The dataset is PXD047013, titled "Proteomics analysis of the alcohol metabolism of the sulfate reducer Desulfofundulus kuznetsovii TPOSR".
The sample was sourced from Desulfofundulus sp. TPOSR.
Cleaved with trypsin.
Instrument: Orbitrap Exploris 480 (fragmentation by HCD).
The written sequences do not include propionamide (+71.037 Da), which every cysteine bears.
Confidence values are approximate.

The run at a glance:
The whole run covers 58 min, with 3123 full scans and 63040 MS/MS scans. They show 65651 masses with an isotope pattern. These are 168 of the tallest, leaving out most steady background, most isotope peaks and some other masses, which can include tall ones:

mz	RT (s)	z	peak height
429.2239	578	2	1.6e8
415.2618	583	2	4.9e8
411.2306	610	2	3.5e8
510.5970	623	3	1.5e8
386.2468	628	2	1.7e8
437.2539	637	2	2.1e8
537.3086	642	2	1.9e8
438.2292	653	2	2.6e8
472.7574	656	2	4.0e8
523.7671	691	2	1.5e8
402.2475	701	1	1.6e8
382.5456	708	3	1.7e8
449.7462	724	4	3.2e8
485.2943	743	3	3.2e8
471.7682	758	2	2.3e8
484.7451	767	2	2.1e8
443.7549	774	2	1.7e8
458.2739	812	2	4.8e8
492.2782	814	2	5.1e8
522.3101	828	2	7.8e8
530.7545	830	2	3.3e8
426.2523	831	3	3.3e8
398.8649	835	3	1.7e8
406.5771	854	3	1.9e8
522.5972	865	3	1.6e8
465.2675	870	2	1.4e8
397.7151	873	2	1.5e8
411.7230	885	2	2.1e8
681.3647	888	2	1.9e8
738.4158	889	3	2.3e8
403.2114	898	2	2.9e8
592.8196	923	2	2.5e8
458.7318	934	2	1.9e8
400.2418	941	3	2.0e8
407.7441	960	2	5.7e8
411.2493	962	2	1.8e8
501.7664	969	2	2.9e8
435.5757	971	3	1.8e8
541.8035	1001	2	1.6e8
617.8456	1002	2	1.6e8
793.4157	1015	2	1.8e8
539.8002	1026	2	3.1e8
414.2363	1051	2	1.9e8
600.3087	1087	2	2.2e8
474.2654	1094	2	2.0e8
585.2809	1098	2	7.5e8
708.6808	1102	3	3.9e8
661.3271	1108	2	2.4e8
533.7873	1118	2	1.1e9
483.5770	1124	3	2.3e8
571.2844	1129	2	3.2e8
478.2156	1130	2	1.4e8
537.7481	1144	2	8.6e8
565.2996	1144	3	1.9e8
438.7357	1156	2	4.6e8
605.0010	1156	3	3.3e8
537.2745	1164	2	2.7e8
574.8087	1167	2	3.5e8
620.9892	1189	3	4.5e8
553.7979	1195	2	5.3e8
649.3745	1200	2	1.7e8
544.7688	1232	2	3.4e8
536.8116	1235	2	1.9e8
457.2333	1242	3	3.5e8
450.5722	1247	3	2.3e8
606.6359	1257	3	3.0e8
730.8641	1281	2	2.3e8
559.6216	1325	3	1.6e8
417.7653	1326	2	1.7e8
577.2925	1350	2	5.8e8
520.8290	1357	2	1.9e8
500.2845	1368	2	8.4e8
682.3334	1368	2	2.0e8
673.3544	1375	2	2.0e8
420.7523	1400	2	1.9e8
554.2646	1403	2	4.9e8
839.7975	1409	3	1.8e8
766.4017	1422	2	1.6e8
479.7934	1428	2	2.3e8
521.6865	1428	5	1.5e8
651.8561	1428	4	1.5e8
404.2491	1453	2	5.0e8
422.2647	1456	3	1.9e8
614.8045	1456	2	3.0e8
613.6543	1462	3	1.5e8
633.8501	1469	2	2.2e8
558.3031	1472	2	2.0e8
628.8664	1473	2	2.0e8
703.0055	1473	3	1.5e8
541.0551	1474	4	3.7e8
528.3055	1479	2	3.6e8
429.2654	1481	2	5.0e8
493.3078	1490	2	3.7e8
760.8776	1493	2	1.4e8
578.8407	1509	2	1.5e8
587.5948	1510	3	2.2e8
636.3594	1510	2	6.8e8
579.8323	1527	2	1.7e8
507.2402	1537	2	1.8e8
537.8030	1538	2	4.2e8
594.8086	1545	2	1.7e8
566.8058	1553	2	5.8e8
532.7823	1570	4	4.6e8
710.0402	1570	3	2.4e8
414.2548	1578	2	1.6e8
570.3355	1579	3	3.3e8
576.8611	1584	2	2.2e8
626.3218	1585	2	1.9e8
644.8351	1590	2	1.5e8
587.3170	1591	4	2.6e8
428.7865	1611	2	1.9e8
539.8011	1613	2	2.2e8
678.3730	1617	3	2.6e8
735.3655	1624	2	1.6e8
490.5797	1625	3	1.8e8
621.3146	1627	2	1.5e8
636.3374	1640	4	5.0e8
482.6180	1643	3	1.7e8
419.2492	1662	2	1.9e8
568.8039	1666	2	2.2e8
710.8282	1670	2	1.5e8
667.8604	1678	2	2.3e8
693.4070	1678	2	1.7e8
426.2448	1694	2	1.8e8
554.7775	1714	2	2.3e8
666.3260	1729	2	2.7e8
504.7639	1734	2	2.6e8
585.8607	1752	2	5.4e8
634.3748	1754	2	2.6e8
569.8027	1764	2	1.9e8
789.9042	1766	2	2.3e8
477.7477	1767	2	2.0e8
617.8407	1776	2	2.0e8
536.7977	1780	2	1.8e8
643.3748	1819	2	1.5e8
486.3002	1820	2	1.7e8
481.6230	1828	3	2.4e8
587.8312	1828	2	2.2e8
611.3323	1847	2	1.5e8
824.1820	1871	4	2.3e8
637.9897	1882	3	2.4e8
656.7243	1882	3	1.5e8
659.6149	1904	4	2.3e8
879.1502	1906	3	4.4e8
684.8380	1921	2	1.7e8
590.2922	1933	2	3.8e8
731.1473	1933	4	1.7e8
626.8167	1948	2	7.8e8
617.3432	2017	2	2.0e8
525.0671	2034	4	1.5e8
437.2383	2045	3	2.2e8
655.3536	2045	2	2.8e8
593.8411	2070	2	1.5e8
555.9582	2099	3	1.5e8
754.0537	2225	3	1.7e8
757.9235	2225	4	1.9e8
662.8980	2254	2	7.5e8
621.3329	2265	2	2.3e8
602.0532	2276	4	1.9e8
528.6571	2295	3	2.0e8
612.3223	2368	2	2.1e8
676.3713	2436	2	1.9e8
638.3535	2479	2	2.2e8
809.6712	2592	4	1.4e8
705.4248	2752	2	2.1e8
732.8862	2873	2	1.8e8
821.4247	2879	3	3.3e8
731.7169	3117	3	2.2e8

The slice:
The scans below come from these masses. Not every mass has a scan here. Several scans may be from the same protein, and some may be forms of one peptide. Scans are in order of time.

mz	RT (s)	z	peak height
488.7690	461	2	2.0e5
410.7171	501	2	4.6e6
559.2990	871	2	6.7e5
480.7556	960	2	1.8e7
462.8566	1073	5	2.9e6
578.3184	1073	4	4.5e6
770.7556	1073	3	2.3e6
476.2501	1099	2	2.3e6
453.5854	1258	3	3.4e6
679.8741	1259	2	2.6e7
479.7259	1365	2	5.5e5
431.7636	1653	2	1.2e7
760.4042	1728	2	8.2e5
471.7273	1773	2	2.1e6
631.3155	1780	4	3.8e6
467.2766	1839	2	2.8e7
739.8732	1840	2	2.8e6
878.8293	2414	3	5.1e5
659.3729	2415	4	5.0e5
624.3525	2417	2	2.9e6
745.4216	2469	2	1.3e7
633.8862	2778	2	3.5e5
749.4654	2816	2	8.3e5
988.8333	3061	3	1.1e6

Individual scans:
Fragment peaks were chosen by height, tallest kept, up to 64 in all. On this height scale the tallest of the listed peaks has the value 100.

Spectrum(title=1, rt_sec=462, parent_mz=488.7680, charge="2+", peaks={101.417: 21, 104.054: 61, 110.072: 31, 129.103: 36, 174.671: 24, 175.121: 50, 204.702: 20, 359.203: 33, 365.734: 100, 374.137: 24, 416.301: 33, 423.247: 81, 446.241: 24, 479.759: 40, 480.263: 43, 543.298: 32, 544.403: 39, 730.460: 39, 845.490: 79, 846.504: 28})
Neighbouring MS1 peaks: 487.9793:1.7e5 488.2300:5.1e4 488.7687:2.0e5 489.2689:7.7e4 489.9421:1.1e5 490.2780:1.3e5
Interpreted peaks:
m/z 104.054: M immonium
m/z 175.121: y1
m/z 365.734: y6^2
m/z 416.301: y3
m/z 423.247: y7^2
m/z 479.759: prec-H2O^2
m/z 480.263: prec-NH3^2
m/z 544.403: y4
m/z 730.460: y6
m/z 845.490: y7
What it could be:
  MDGEKIKR	0.98

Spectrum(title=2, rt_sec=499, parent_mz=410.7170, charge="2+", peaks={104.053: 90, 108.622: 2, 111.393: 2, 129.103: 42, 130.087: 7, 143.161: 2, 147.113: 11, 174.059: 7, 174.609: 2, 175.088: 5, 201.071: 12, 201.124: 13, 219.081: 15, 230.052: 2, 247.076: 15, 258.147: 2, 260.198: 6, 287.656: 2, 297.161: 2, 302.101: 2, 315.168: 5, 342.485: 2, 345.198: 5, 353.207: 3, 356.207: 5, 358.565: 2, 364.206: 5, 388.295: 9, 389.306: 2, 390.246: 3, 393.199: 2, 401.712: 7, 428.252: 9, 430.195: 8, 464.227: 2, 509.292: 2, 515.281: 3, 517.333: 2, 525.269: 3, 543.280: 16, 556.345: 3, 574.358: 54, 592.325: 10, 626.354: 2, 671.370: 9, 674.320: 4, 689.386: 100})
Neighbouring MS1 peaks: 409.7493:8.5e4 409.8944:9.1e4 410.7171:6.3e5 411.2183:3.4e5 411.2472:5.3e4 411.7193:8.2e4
Against scan 1, this peptide measures about 156.10 Da lighter. Shifted by that mass, divided by the ion's charge: that scan's y3 to 260.198 (y2 here), y4 to 388.295 (y3 here), y6 to 574.358 (y5 here), y7 to 689.386 (y6 here), y7^2 to 345.198 (y6^2 here).
Interpreted peaks:
m/z 104.053: M immonium
m/z 129.103: y1-H2O
m/z 130.087: y1-NH3
m/z 147.113: y1
m/z 219.081: a2
m/z 247.076: b2
m/z 258.147: internal EK
m/z 260.198: y2
m/z 302.101: internal DGE
m/z 315.168: internal GEK
m/z 345.198: y6^2
m/z 388.295: y3
m/z 401.712: prec-H2O^2
m/z 428.252: internal GEKI
m/z 430.195: internal DGEK
m/z 517.333: y4
m/z 556.345: y5-H2O
m/z 574.358: y5
m/z 671.370: y6-H2O
m/z 674.320: b6
m/z 689.386: y6
What it could be:
  MDGEKIK	0.99

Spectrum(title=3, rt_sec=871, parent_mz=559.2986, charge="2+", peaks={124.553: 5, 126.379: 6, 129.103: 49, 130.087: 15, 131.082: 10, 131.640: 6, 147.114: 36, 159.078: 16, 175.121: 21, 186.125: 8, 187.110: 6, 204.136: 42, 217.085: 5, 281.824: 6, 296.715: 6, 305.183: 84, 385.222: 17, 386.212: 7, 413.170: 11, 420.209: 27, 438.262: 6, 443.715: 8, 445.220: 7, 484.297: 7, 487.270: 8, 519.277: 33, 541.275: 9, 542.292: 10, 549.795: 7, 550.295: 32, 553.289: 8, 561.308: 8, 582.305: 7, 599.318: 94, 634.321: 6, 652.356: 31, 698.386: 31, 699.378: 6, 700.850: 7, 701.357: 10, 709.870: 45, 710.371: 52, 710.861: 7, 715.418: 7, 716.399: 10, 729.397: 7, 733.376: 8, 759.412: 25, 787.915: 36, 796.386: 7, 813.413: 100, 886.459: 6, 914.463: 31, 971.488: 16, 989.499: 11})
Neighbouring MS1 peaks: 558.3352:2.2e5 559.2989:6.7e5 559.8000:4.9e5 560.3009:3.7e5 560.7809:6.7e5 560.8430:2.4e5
Interpreted peaks:
m/z 129.103: y1-H2O
m/z 130.087: y1-NH3
m/z 131.082: internal TG-CO
m/z 147.114: y1
m/z 159.078: internal TG
m/z 186.125: y2-H2O
m/z 187.110: y2-NH3
m/z 204.136: y2
m/z 217.085: internal N[Deamidated]T
m/z 305.183: y3
m/z 385.222: b3
m/z 420.209: y4
m/z 519.277: y5
m/z 550.295: prec-H2O^2
m/z 599.318: b5
m/z 698.386: b6
m/z 733.376: y7
m/z 796.386: b7-NH3
m/z 813.413: b7
m/z 914.463: b8
m/z 971.488: b9
What it could be:
  RIDVDVN[Deamidated]TGK	0.99

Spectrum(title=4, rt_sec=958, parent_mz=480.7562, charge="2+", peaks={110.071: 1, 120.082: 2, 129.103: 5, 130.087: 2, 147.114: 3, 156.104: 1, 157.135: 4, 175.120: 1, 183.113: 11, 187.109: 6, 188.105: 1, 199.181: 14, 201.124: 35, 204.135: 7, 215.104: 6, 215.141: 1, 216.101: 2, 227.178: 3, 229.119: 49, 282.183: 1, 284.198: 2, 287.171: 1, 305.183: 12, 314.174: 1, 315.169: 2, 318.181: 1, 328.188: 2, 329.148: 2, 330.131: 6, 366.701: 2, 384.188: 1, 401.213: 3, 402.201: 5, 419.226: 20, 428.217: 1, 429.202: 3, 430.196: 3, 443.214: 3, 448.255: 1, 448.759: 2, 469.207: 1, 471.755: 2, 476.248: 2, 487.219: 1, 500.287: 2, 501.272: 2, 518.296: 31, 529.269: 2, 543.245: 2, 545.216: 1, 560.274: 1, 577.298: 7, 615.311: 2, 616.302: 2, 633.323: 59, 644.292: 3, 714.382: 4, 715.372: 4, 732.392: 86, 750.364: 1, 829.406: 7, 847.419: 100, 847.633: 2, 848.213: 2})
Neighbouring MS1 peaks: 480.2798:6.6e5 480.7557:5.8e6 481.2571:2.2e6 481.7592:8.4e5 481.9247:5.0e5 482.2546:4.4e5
Compared with scan 3, the neutral mass is about 157.08 Da lighter. Shared peaks include scan 3's y1, y2 and y3.
Interpreted peaks:
m/z 129.103: y1-H2O
m/z 130.087: y1-NH3
m/z 147.114: y1
m/z 187.109: y2-NH3
m/z 188.105: internal NT-CO
m/z 201.124: a2
m/z 204.135: y2
m/z 215.104: internal DV
m/z 216.101: internal NT
m/z 229.119: b2
m/z 287.171: y3-H2O
m/z 305.183: y3
m/z 314.174: internal VDV
m/z 315.169: internal VNT
m/z 328.188: b3
m/z 329.148: internal DVN
m/z 330.131: internal DVD
m/z 366.701: y7^2
m/z 401.213: y4-H2O
m/z 402.201: y4-NH3
m/z 419.226: y4
m/z 428.217: internal VDVN
m/z 429.202: internal DVDV
m/z 430.196: internal DVNT
m/z 443.214: b4
m/z 471.755: prec-H2O^2
m/z 500.287: y5-H2O
m/z 501.272: y5-NH3
m/z 518.296: y5
m/z 615.311: y6-H2O
m/z 616.302: y6-NH3
m/z 633.323: y6
m/z 714.382: y7-H2O
m/z 715.372: y7-NH3
m/z 732.392: y7
m/z 829.406: y8-H2O
m/z 847.419: y8
What it could be:
  IDVDVNTGK	0.99

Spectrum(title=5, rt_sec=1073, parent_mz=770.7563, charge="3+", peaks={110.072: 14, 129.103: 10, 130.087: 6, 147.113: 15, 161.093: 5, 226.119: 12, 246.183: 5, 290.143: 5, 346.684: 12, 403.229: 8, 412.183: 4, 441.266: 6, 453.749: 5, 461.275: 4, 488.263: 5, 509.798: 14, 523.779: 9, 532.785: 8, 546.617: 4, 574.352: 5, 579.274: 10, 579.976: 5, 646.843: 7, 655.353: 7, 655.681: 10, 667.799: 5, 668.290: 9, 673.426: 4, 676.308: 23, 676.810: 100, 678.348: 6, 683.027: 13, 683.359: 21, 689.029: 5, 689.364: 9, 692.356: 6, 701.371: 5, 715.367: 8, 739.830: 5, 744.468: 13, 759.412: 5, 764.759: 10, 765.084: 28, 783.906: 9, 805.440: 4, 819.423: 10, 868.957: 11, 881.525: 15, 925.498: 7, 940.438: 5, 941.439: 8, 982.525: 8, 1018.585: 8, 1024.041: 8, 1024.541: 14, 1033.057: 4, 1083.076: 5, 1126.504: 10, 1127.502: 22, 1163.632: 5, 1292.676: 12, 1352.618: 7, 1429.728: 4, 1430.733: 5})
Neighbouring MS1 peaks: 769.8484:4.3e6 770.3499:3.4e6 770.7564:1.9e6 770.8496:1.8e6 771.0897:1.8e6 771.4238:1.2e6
Interpreted peaks:
m/z 110.072: H immonium
m/z 129.103: y1-H2O
m/z 130.087: y1-NH3
m/z 147.113: y1
m/z 246.183: y2
m/z 290.143: b5^2
m/z 346.684: b6^2
m/z 403.229: b7^2
m/z 441.266: y8^2
m/z 453.749: b8^2
m/z 461.275: y4
m/z 488.263: b9-H2O^2
m/z 509.798: y9^2
m/z 523.779: b10-H2O^2
m/z 532.785: b10^2
m/z 574.352: y5
m/z 579.274: b5
m/z 646.843: b12^2
m/z 673.426: y6
m/z 692.356: b6
m/z 715.367: b13^2
m/z 744.468: y7
m/z 764.759: prec-H2O^3
m/z 765.084: prec-NH3^3
m/z 783.906: b14^2
m/z 805.440: b7
m/z 819.423: b15^2
m/z 868.957: b16^2
m/z 881.525: y8
m/z 925.498: b17^2
m/z 982.525: b18^2
m/z 1018.585: y9
m/z 1024.041: b19-H2O^2
m/z 1024.541: b19-NH3^2
m/z 1033.057: b19^2
m/z 1163.632: b11
m/z 1292.676: b12
m/z 1429.728: b13
m/z 1430.733: b13 iso1
What it could be:
  NRGNHIITSAVEHHAVLNTVK	0.99

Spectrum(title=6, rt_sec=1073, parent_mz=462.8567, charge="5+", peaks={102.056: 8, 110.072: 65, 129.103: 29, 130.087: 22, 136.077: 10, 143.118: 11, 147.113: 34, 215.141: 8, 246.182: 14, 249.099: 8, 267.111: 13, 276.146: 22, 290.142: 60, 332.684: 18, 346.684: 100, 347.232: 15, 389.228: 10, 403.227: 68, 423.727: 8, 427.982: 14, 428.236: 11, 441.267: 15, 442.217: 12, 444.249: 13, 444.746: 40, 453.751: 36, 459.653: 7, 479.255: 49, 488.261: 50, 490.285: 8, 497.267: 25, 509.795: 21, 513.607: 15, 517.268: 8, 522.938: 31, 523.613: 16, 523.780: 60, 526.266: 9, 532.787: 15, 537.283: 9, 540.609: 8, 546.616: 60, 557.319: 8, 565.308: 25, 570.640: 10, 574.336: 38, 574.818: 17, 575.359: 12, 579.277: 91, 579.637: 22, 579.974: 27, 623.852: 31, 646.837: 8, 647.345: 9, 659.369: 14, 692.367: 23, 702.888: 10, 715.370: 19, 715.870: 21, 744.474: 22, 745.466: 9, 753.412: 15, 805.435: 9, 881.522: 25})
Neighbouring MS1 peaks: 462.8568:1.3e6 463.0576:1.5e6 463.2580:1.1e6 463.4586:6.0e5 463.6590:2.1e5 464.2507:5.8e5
The same neutral mass as scan 5, in a different charge state and at about the same time. Shared peaks include scan 5's b12^2, b13^2, y1, y2, y7, y8, y8^2 and y9^2.
Interpreted peaks:
m/z 102.056: E immonium
m/z 110.072: H immonium
m/z 129.103: y1-H2O
m/z 130.087: y1-NH3
m/z 136.077: b2^2
m/z 147.113: y1
m/z 215.141: internal IT
m/z 246.182: y2
m/z 249.099: internal EH-H2O
m/z 267.111: internal EH
m/z 290.142: b5^2
m/z 346.684: b6^2
m/z 347.232: y3
m/z 403.227: b7^2
m/z 441.267: y8^2
m/z 442.217: b4
m/z 444.249: y4-NH3
m/z 444.746: b8-H2O^2
m/z 453.751: b8^2
m/z 488.261: b9-H2O^2
m/z 497.267: b9^2
m/z 509.795: y9^2
m/z 522.938: b14^3
m/z 523.780: b10-H2O^2
m/z 532.787: b10^2
m/z 546.616: b15^3
m/z 565.308: y10-H2O^2
m/z 579.277: b5
m/z 579.637: b16^3
m/z 579.974: b16^3 iso1
m/z 623.852: y11^2
m/z 646.837: b12^2
m/z 647.345: b12^2 iso1
m/z 659.369: y12^2
m/z 692.367: b6
m/z 702.888: y13^2
m/z 715.370: b13^2
m/z 715.870: b13^2 iso1
m/z 744.474: y7
m/z 753.412: y14^2
m/z 881.522: y8
What it could be:
  NRGNHIITSAVEHHAVLNTVK	0.99

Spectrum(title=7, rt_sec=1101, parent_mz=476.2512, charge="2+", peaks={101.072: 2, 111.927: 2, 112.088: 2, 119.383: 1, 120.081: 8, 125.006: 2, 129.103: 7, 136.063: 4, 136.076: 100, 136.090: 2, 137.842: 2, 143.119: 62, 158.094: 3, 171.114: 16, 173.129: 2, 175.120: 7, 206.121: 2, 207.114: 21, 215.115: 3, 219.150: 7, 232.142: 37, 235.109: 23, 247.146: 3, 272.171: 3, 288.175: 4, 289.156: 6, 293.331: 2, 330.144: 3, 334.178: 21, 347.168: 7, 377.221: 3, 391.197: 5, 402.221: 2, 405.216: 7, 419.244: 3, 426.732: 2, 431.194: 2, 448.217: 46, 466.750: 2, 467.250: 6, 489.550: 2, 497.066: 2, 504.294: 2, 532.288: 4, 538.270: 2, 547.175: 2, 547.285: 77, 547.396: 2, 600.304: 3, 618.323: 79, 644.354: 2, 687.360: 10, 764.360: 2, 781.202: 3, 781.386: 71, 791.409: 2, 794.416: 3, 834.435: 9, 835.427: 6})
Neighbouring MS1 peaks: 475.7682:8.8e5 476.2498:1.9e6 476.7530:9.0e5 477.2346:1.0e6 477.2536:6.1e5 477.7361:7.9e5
Interpreted peaks:
m/z 112.088: R-NH3 immonium
m/z 136.076: Y immonium
m/z 143.119: a2
m/z 158.094: y1-NH3
m/z 171.114: b2
m/z 175.120: y1
m/z 207.114: internal YA-CO
m/z 215.115: y2-NH3
m/z 232.142: y2
m/z 235.109: internal YA
m/z 330.144: y3-NH3
m/z 334.178: b3
m/z 347.168: y3
m/z 377.221: a4
m/z 391.197: y7^2
m/z 405.216: b4
m/z 431.194: y4-NH3
m/z 448.217: y4
m/z 467.250: prec-H2O^2
m/z 547.285: y5
m/z 618.323: y6
m/z 764.360: y7-NH3
m/z 781.386: y7
What it could be:
  GIYAVTDGR	0.99

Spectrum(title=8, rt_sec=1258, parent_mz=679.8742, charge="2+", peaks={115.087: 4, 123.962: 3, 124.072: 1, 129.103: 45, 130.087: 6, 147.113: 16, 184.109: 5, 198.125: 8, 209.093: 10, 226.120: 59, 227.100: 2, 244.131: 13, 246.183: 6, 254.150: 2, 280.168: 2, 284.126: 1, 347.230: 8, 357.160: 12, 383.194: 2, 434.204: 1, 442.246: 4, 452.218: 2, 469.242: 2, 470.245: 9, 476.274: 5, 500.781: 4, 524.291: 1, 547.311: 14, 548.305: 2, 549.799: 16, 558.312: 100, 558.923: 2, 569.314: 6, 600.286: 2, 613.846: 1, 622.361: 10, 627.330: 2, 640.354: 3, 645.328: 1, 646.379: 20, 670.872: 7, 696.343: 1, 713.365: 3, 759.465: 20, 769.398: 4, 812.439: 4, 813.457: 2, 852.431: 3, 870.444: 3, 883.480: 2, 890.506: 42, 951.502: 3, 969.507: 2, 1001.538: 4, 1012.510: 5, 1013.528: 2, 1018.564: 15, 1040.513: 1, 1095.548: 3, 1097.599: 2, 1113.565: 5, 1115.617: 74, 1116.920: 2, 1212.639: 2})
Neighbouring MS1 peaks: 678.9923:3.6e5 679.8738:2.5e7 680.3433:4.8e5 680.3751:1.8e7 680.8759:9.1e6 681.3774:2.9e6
Interpreted peaks:
m/z 129.103: y1-H2O
m/z 130.087: y1-NH3
m/z 147.113: y1
m/z 246.183: y2
m/z 347.230: y3
m/z 442.246: b8^2
m/z 452.218: b4-NH3
m/z 469.242: b4
m/z 476.274: y4
m/z 500.781: y9-H2O^2
m/z 547.311: y5
m/z 600.286: b5
m/z 646.379: y6
m/z 670.872: prec-H2O^2
m/z 696.343: b6-NH3
m/z 713.365: b6
m/z 759.465: y7
m/z 812.439: b7
m/z 883.480: b8
m/z 890.506: y8
m/z 1001.538: y9-NH3
m/z 1012.510: b9
m/z 1018.564: y9
m/z 1095.548: b10-H2O
m/z 1113.565: b10
m/z 1212.639: b11
What it could be:
  GK[Acetyl]P[Oxidation]QMIVAETVK	0.95

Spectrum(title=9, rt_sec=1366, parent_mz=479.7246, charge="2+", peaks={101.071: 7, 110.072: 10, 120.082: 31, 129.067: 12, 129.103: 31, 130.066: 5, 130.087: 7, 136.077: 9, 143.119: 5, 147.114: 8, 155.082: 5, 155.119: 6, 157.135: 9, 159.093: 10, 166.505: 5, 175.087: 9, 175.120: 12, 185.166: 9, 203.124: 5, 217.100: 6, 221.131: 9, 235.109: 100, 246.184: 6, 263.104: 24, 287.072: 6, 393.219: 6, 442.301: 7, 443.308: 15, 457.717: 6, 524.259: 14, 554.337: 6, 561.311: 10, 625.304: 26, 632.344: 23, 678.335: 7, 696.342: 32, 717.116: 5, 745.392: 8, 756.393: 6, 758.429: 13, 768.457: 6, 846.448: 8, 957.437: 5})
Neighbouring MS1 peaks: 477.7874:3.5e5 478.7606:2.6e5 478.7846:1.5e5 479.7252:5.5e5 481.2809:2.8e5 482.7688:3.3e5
Interpreted peaks:
m/z 120.082: F immonium
m/z 129.103: y1-H2O
m/z 130.087: y1-NH3
m/z 147.114: y1
m/z 235.109: a2
m/z 246.184: y2
m/z 263.104: b2
m/z 393.219: y3
m/z 524.259: y4
m/z 561.311: y5-CH4SO
m/z 625.304: y5
m/z 632.344: y6-CH4SO
m/z 678.335: y6-H2O
m/z 696.342: y6
What it could be:
  DFATMM[Oxidation]VK	0.95

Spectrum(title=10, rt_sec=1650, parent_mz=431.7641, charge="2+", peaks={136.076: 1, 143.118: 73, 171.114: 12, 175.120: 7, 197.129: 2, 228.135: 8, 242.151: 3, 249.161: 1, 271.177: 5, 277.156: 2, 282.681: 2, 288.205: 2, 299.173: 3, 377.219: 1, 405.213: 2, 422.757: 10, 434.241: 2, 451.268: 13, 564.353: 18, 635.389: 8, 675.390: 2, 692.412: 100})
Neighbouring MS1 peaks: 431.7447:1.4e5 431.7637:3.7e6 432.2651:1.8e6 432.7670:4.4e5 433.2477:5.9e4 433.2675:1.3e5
Interpreted peaks:
m/z 136.076: Y immonium
m/z 143.118: a2
m/z 171.114: b2
m/z 175.120: y1
m/z 228.135: b3
m/z 242.151: internal IGA
m/z 249.161: internal LY-CO
m/z 271.177: y2-NH3
m/z 277.156: internal LY
m/z 282.681: y4^2
m/z 288.205: y2
m/z 299.173: b4
m/z 405.213: internal GALY
m/z 422.757: prec-H2O^2
m/z 434.241: y3-NH3
m/z 451.268: y3
m/z 564.353: y4
m/z 635.389: y5
m/z 675.390: y6-NH3
m/z 692.412: y6
What it could be:
  GIGALYIR	0.99

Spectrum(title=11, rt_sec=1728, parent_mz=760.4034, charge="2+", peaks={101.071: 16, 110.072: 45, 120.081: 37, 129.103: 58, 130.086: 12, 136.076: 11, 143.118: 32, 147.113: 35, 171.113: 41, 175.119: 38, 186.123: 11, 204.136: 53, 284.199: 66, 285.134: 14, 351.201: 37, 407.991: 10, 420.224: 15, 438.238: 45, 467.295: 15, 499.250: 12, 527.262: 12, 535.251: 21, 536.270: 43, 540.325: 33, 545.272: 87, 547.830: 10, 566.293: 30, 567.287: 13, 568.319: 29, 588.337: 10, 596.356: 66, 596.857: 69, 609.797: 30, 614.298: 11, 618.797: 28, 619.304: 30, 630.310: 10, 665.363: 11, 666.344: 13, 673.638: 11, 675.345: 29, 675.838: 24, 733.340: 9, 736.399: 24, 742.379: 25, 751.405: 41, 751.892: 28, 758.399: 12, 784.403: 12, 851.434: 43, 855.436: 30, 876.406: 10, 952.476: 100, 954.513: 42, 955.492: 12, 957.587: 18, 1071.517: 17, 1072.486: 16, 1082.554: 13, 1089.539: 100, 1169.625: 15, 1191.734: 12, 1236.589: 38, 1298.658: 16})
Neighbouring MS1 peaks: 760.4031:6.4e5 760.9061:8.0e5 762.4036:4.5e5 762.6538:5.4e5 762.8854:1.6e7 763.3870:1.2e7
Interpreted peaks:
m/z 101.071: Q immonium
m/z 110.072: H immonium
m/z 120.081: F immonium
m/z 129.103: y1-H2O
m/z 130.086: y1-NH3
m/z 143.118: a2
m/z 147.113: y1
m/z 171.113: b2
m/z 186.123: y2-H2O
m/z 204.136: y2
m/z 284.199: b3
m/z 285.134: internal FH
m/z 351.201: y3
m/z 420.224: y4-H2O
m/z 438.238: y4
m/z 536.270: y10-H2O^2
m/z 545.272: y10^2
m/z 566.293: y5
m/z 568.319: b5
m/z 609.797: y11-H2O^2
m/z 618.797: y11^2
m/z 619.304: y11^2 iso1
m/z 665.363: y6
m/z 666.344: y12-H2O^2
m/z 675.345: y12^2
m/z 736.399: y7
m/z 751.405: prec-H2O^2
m/z 751.892: prec-NH3^2
m/z 784.403: b7
m/z 851.434: y8
m/z 855.436: b8
m/z 952.476: y9
m/z 954.513: b9
m/z 1071.517: y10-H2O
m/z 1072.486: y10-NH3
m/z 1082.554: b10
m/z 1089.539: y10
m/z 1236.589: y11
m/z 1298.658: b12-H2O
What it could be:
  GILFHTDAVQSFGK	0.99

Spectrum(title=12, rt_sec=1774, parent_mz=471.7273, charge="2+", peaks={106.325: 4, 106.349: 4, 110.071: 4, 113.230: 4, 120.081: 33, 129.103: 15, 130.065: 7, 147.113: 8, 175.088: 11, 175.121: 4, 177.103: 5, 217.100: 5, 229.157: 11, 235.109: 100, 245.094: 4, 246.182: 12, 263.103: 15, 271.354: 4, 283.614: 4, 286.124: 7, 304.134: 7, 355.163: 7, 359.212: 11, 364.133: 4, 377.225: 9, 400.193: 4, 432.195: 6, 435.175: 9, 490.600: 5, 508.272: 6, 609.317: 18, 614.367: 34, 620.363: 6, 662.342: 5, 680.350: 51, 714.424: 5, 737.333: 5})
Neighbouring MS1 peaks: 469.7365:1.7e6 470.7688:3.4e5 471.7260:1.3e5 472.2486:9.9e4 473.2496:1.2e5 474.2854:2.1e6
Relative to scan 9, this peptide measures about 15.99 Da lighter. Recurring here: scan 9's b2, y1 and y2. Moved by the same mass: that scan's y3 to 377.225, y4 to 508.272, y5 to 609.317, y6 to 680.350.
Interpreted peaks:
m/z 120.081: F immonium
m/z 129.103: y1-H2O
m/z 147.113: y1
m/z 229.157: y2-NH3
m/z 235.109: a2
m/z 245.094: b2-H2O
m/z 246.182: y2
m/z 263.103: b2
m/z 286.124: internal ATM-H2O
m/z 304.134: internal ATM
m/z 359.212: y3-H2O
m/z 377.225: y3
m/z 435.175: internal ATMM
m/z 508.272: y4
m/z 609.317: y5
m/z 662.342: y6-H2O
m/z 680.350: y6
What it could be:
  DFATMMVK	0.99

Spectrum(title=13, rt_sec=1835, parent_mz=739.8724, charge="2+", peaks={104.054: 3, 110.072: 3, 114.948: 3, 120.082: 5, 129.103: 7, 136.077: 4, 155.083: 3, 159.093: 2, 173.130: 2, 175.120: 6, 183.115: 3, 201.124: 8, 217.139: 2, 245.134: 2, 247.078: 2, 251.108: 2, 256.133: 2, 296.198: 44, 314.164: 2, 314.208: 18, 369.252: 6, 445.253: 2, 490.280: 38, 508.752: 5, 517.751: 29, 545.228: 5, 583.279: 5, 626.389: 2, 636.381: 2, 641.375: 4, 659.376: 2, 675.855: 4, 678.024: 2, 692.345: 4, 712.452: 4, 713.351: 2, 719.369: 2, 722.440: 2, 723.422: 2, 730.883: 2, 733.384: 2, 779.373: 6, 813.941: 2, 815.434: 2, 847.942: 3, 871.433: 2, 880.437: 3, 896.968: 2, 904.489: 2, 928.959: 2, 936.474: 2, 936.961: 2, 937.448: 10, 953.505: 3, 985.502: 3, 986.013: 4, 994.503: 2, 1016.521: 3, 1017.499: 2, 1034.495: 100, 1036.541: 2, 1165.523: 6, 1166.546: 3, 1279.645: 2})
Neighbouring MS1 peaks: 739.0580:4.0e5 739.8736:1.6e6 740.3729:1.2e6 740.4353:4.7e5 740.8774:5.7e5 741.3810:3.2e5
Interpreted peaks:
m/z 104.054: M immonium
m/z 120.082: F immonium
m/z 155.083: internal PG
m/z 173.130: a2
m/z 175.120: y1
m/z 183.115: b2-H2O
m/z 201.124: b2
m/z 217.139: internal LM-CO
m/z 245.134: internal LM
m/z 296.198: b3-H2O
m/z 314.208: b3
m/z 445.253: b4
m/z 490.280: y4
m/z 508.752: y10-H2O^2
m/z 517.751: y10^2
m/z 583.279: y11^2
m/z 692.345: y6
m/z 779.373: y7
m/z 937.448: y9
m/z 1034.495: y10
m/z 1165.523: y11
What it could be:
  ISLMPGTSSDPAFR	0.99

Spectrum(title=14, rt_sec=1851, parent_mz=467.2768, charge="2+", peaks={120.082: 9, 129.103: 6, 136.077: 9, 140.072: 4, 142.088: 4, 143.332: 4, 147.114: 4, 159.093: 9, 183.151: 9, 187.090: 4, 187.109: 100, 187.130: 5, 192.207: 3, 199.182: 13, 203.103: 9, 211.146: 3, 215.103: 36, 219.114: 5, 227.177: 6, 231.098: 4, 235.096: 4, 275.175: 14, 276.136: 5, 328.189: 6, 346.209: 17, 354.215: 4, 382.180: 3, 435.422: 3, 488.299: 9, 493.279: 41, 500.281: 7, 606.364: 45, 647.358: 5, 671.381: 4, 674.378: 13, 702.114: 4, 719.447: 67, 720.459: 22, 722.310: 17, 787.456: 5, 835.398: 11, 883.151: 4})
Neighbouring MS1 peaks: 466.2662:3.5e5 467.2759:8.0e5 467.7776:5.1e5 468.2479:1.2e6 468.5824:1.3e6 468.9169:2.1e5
Interpreted peaks:
m/z 120.082: F immonium
m/z 129.103: y1-H2O
m/z 147.114: y1
m/z 187.109: a2
m/z 199.182: internal LI-CO
m/z 215.103: b2
m/z 219.114: internal FA
m/z 227.177: internal LI
m/z 275.175: y3
m/z 276.136: internal FAG
m/z 328.189: b3
m/z 346.209: y4
m/z 493.279: y5
m/z 606.364: y6
m/z 719.447: y7
What it could be:
  DVLIFAGAK	0.99

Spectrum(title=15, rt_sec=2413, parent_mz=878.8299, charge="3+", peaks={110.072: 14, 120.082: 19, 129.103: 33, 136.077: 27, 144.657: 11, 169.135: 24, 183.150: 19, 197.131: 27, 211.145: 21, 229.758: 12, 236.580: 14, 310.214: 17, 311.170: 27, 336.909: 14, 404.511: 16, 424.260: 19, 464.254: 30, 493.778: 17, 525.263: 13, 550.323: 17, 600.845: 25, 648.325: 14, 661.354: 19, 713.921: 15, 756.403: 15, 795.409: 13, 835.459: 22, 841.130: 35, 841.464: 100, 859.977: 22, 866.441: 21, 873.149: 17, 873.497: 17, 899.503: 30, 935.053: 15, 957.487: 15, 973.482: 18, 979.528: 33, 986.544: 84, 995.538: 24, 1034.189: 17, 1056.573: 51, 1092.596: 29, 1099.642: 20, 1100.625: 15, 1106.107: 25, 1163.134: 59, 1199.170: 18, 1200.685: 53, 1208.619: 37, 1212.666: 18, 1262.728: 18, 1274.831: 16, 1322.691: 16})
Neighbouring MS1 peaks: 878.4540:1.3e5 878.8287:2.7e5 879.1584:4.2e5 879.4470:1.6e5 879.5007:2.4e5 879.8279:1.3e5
Interpreted peaks:
m/z 110.072: H immonium
m/z 129.103: y1-H2O
m/z 136.077: Y immonium
m/z 169.135: internal PV-CO
m/z 183.150: a2
m/z 197.131: internal PV
m/z 211.145: b2
m/z 310.214: b3
m/z 424.260: b4
m/z 464.254: y4
m/z 493.778: y9^2
m/z 550.323: y10^2
m/z 600.845: y11^2
m/z 713.921: y13^2
m/z 841.130: y23^3
m/z 841.464: y23^3 iso1
m/z 873.149: prec-NH3^3
m/z 899.503: y8
m/z 986.544: y9
m/z 1056.573: y19^2
m/z 1099.642: y10
m/z 1106.107: y20^2
m/z 1163.134: y21^2
m/z 1200.685: y11
m/z 1208.619: b11
m/z 1212.666: y22^2
What it could be:
  IPVNVDELNVDLLTISGHKIYGPK	0.90

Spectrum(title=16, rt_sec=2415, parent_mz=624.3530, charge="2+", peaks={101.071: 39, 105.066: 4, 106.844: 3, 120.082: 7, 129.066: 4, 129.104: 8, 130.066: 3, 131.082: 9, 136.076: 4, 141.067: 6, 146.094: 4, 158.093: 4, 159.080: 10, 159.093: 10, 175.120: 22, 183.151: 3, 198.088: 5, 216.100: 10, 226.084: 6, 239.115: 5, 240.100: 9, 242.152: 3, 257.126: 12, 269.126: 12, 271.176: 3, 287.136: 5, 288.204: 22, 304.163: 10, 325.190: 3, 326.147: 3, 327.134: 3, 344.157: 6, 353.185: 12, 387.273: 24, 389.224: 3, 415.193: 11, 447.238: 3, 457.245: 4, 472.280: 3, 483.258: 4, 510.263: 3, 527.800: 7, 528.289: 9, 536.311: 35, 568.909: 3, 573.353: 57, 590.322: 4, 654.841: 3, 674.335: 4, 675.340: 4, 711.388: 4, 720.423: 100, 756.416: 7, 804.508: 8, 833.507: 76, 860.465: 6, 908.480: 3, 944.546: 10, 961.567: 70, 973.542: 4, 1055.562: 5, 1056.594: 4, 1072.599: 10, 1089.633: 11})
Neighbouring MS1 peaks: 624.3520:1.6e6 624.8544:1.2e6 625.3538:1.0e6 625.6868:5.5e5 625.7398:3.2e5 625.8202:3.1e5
Interpreted peaks:
m/z 101.071: Q immonium
m/z 120.082: F immonium
m/z 131.082: a2
m/z 141.067: b2-H2O
m/z 158.093: y1-NH3
m/z 159.093: W immonium
m/z 175.120: y1
m/z 198.088: internal SQ-H2O
m/z 216.100: internal SQ
m/z 242.152: internal QL
m/z 257.126: internal QQ
m/z 269.126: b3-H2O
m/z 271.176: y2-NH3
m/z 287.136: b3
m/z 288.204: y2
m/z 326.147: internal SQQ-H2O
m/z 344.157: internal SQQ
m/z 387.273: y3
m/z 415.193: b4
m/z 447.238: internal LFW
m/z 457.245: internal SQQL
m/z 573.353: y4
m/z 720.423: y5
m/z 833.507: y6
m/z 944.546: y7-NH3
m/z 961.567: y7
m/z 1072.599: y8-NH3
m/z 1089.633: y8
What it could be:
  ASQQLFWVLR	0.99

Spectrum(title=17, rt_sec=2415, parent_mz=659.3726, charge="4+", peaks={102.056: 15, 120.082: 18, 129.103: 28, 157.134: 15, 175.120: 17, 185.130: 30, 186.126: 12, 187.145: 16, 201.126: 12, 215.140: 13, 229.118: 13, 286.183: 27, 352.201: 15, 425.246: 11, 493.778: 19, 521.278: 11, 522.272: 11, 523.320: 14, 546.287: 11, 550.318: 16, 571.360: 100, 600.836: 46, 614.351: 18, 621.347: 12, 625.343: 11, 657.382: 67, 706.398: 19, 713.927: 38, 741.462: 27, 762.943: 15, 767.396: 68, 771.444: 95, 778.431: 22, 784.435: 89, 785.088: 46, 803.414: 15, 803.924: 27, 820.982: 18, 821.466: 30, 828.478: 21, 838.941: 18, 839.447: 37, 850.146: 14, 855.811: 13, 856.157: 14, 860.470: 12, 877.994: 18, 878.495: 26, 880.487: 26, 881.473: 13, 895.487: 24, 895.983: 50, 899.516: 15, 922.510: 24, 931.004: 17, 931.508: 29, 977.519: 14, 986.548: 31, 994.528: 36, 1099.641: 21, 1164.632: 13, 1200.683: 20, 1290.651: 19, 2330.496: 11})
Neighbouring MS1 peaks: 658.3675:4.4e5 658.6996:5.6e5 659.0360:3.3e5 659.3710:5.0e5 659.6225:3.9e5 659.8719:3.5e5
Same neutral mass as scan 15, in a different charge state and at about the same time. Shared peaks include scan 15's y8, y9, y9^2, y10, y10^2, y11, y11^2 and y13^2.
Interpreted peaks:
m/z 102.056: E immonium
m/z 129.103: y1-H2O
m/z 493.778: y9^2
m/z 523.320: b5
m/z 550.318: y10^2
m/z 600.836: y11^2
m/z 657.382: y12^2
m/z 713.927: y13^2
m/z 762.943: y14-NH3^2
m/z 767.396: b7
m/z 771.444: y14^2
m/z 820.982: y15^2
m/z 877.994: y16^2
m/z 878.495: y16^2 iso1
m/z 880.487: b8
m/z 899.516: y8
m/z 977.519: b9-NH3
m/z 986.548: y9
m/z 994.528: b9
m/z 1099.641: y10
m/z 1200.683: y11
What it could be:
  IPVNVDELNVDLLTISGHKIYGPK	0.90

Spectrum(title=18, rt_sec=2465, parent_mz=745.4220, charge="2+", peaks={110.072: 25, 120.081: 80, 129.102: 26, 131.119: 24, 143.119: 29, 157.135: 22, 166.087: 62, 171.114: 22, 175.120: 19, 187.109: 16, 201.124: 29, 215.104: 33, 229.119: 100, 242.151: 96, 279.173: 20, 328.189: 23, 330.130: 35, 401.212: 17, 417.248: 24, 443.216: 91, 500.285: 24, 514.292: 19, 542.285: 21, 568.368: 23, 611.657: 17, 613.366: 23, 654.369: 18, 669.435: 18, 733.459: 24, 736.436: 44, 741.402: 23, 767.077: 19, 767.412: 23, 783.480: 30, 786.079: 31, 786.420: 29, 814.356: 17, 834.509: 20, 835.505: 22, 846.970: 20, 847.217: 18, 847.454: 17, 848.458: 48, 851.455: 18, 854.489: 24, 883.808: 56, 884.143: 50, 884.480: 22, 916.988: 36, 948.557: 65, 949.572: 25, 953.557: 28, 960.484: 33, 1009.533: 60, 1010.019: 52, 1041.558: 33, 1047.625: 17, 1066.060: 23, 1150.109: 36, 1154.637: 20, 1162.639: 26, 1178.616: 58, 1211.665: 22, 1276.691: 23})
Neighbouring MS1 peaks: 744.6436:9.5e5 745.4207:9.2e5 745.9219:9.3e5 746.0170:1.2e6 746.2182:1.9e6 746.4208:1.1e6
Relative to scan 4, this peptide measures about 529.33 Da heavier. Recurring here: scan 4's b2, b3 and b4. Moved by the same mass: that scan's y2 to 733.459 (y7 here), y3 to 834.509 (y8 here), y4 to 948.557 (y9 here), y5 to 1047.625 (y10 here), y6 to 1162.639 (y11 here).
Interpreted peaks:
m/z 120.081: F immonium
m/z 166.087: y1
m/z 201.124: a2
m/z 229.119: b2
m/z 279.173: y2
m/z 328.189: b3
m/z 330.130: internal DVD
m/z 443.216: b4
m/z 514.292: a5
m/z 542.285: b5
m/z 654.369: b13-NH3^2
m/z 733.459: y7
m/z 834.509: y8
m/z 948.557: y9
m/z 1041.558: b10
m/z 1047.625: y10
m/z 1154.637: b11
m/z 1162.639: y11
m/z 1211.665: b12
What it could be:
  IDVDVNTGKVIGLF	0.99

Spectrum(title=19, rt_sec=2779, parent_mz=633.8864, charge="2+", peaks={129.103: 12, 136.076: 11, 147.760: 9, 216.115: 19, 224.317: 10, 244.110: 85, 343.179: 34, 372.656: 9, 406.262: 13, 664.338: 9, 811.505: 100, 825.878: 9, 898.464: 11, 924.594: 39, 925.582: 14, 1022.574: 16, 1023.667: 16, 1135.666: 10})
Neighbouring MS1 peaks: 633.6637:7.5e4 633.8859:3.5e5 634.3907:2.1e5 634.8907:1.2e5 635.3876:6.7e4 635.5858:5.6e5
Interpreted peaks:
m/z 216.115: a2
m/z 244.110: b2
m/z 343.179: b3
m/z 406.262: y7^2
m/z 811.505: y7
m/z 924.594: y8
m/z 1022.574: b9
m/z 1023.667: y9
m/z 1135.666: b10
What it could be:
  GWVLPVRDVLI	0.99

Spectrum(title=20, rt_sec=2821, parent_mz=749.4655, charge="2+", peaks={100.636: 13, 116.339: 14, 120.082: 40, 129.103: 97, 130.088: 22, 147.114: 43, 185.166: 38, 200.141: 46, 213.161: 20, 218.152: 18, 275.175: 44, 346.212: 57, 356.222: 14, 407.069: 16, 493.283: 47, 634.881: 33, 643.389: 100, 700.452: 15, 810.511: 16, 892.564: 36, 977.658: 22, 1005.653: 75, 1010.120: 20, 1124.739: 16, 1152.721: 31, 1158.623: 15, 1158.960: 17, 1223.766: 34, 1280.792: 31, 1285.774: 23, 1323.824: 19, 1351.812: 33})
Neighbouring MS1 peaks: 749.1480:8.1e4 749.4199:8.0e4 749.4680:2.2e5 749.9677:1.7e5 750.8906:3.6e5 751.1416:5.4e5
Compared with scan 14, the neutral mass is about 564.38 Da heavier. Recurring here: scan 14's y1, y3, y4 and y5. Shifted by that mass: that scan's b3 to 892.564 (b8 here).
Interpreted peaks:
m/z 120.082: F immonium
m/z 129.103: y1-H2O
m/z 130.088: y1-NH3
m/z 147.114: y1
m/z 185.166: a2
m/z 200.141: y2-H2O
m/z 213.161: b2
m/z 218.152: y2
m/z 275.175: y3
m/z 346.212: y4
m/z 493.283: y5
m/z 634.881: y12-NH3^2
m/z 643.389: y12^2
m/z 892.564: b8
m/z 977.658: a9
m/z 1005.653: b9
m/z 1152.721: b10
m/z 1223.766: b11
m/z 1280.792: b12
m/z 1285.774: y12
m/z 1323.824: a13
m/z 1351.812: b13
What it could be:
  VLPVRDVLIFAGAK	0.99

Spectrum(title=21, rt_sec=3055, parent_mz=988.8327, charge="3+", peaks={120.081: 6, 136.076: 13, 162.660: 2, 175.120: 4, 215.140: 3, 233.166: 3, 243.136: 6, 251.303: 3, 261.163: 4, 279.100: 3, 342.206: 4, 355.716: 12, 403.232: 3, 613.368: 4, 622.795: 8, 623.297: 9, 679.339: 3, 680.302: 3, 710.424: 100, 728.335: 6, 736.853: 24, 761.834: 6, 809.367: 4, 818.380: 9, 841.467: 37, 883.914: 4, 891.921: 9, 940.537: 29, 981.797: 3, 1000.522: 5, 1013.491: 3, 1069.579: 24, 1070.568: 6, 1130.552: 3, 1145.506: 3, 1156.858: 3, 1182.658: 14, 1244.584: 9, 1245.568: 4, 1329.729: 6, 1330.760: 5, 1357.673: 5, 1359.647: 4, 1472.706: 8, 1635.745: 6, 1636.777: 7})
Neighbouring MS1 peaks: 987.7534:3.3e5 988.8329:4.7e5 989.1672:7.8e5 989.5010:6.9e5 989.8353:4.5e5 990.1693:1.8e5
Interpreted peaks: no assignments
What it could be: unassigned

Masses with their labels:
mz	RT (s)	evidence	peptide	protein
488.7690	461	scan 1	MDGEKIKR	Transketolase (A0A1M6C1U9)
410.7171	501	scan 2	MDGEKIK	Transketolase (A0A1M6C1U9)
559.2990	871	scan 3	RIDVDVN[Deamidated]TGK	fhs
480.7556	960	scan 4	IDVDVNTGK	fhs
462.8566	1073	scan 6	NRGNHIITSAVEHHAVLNTVK	iscS
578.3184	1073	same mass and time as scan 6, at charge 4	NRGNHIITSAVEHHAVLNTVK	iscS
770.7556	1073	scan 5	NRGNHIITSAVEHHAVLNTVK	iscS
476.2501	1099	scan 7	GIYAVTDGR	5'-methylthioadenosine phosphorylase (A0A1M6DJF8)
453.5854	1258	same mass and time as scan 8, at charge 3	GK[Acetyl]P[Oxidation]QMIVAETVK	a variant or close relative of Transketolase (A0A1M6C1U9)
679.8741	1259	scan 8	GK[Acetyl]P[Oxidation]QMIVAETVK	a variant or close relative of Transketolase (A0A1M6C1U9)
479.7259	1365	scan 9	DFATMM[Oxidation]VK	fhs
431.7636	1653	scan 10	GIGALYIR	iscS
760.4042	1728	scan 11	GILFHTDAVQSFGK	iscS
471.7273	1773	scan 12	DFATMMVK	fhs
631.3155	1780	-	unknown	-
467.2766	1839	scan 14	DVLIFAGAK	fhs
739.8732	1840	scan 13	ISLMPGTSSDPAFR	fhs
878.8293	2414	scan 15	IPVNVDELNVDLLTISGHKIYGPK	iscS
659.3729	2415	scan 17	IPVNVDELNVDLLTISGHKIYGPK	iscS
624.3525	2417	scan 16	ASQQLFWVLR	5'-methylthioadenosine phosphorylase (A0A1M6DJF8)
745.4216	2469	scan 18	IDVDVNTGKVIGLF	fhs
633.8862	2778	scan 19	GWVLPVRDVLI	fhs
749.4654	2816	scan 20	VLPVRDVLIFAGAK	fhs
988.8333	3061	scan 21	unknown	-

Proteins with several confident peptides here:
- Scans 1, 2 and 8: 3 peptides of Transketolase (SAMN02745219_00565, A0A1M6C1U9, Desulfofundulus thermosubterraneus) or of its close relatives.
- Scans 3, 4, 9, 12, 13, 14, 18, 19 and 20: 8 peptides of Formate--tetrahydrofolate ligase (fhs, A0A1M6DXT7, Desulfofundulus thermosubterraneus). These scans cover residues 510-517, 534-549 and 558-586 of its 586 residues.
- Scans 5, 6, 10, 11, 15 and 17: 4 peptides of Cysteine desulfurase IscS (iscS, A0A1M6IDC8, Desulfofundulus thermosubterraneus). These scans cover residues 89-109 and 171-216 of its 408 residues.
- Scans 7 and 16: 2 peptides of 5'-methylthioadenosine phosphorylase (SAMN02745219_00938, A0A1M6DJF8, Desulfofundulus thermosubterraneus). These scans cover residues 79-88 and 168-176 of its 276 residues.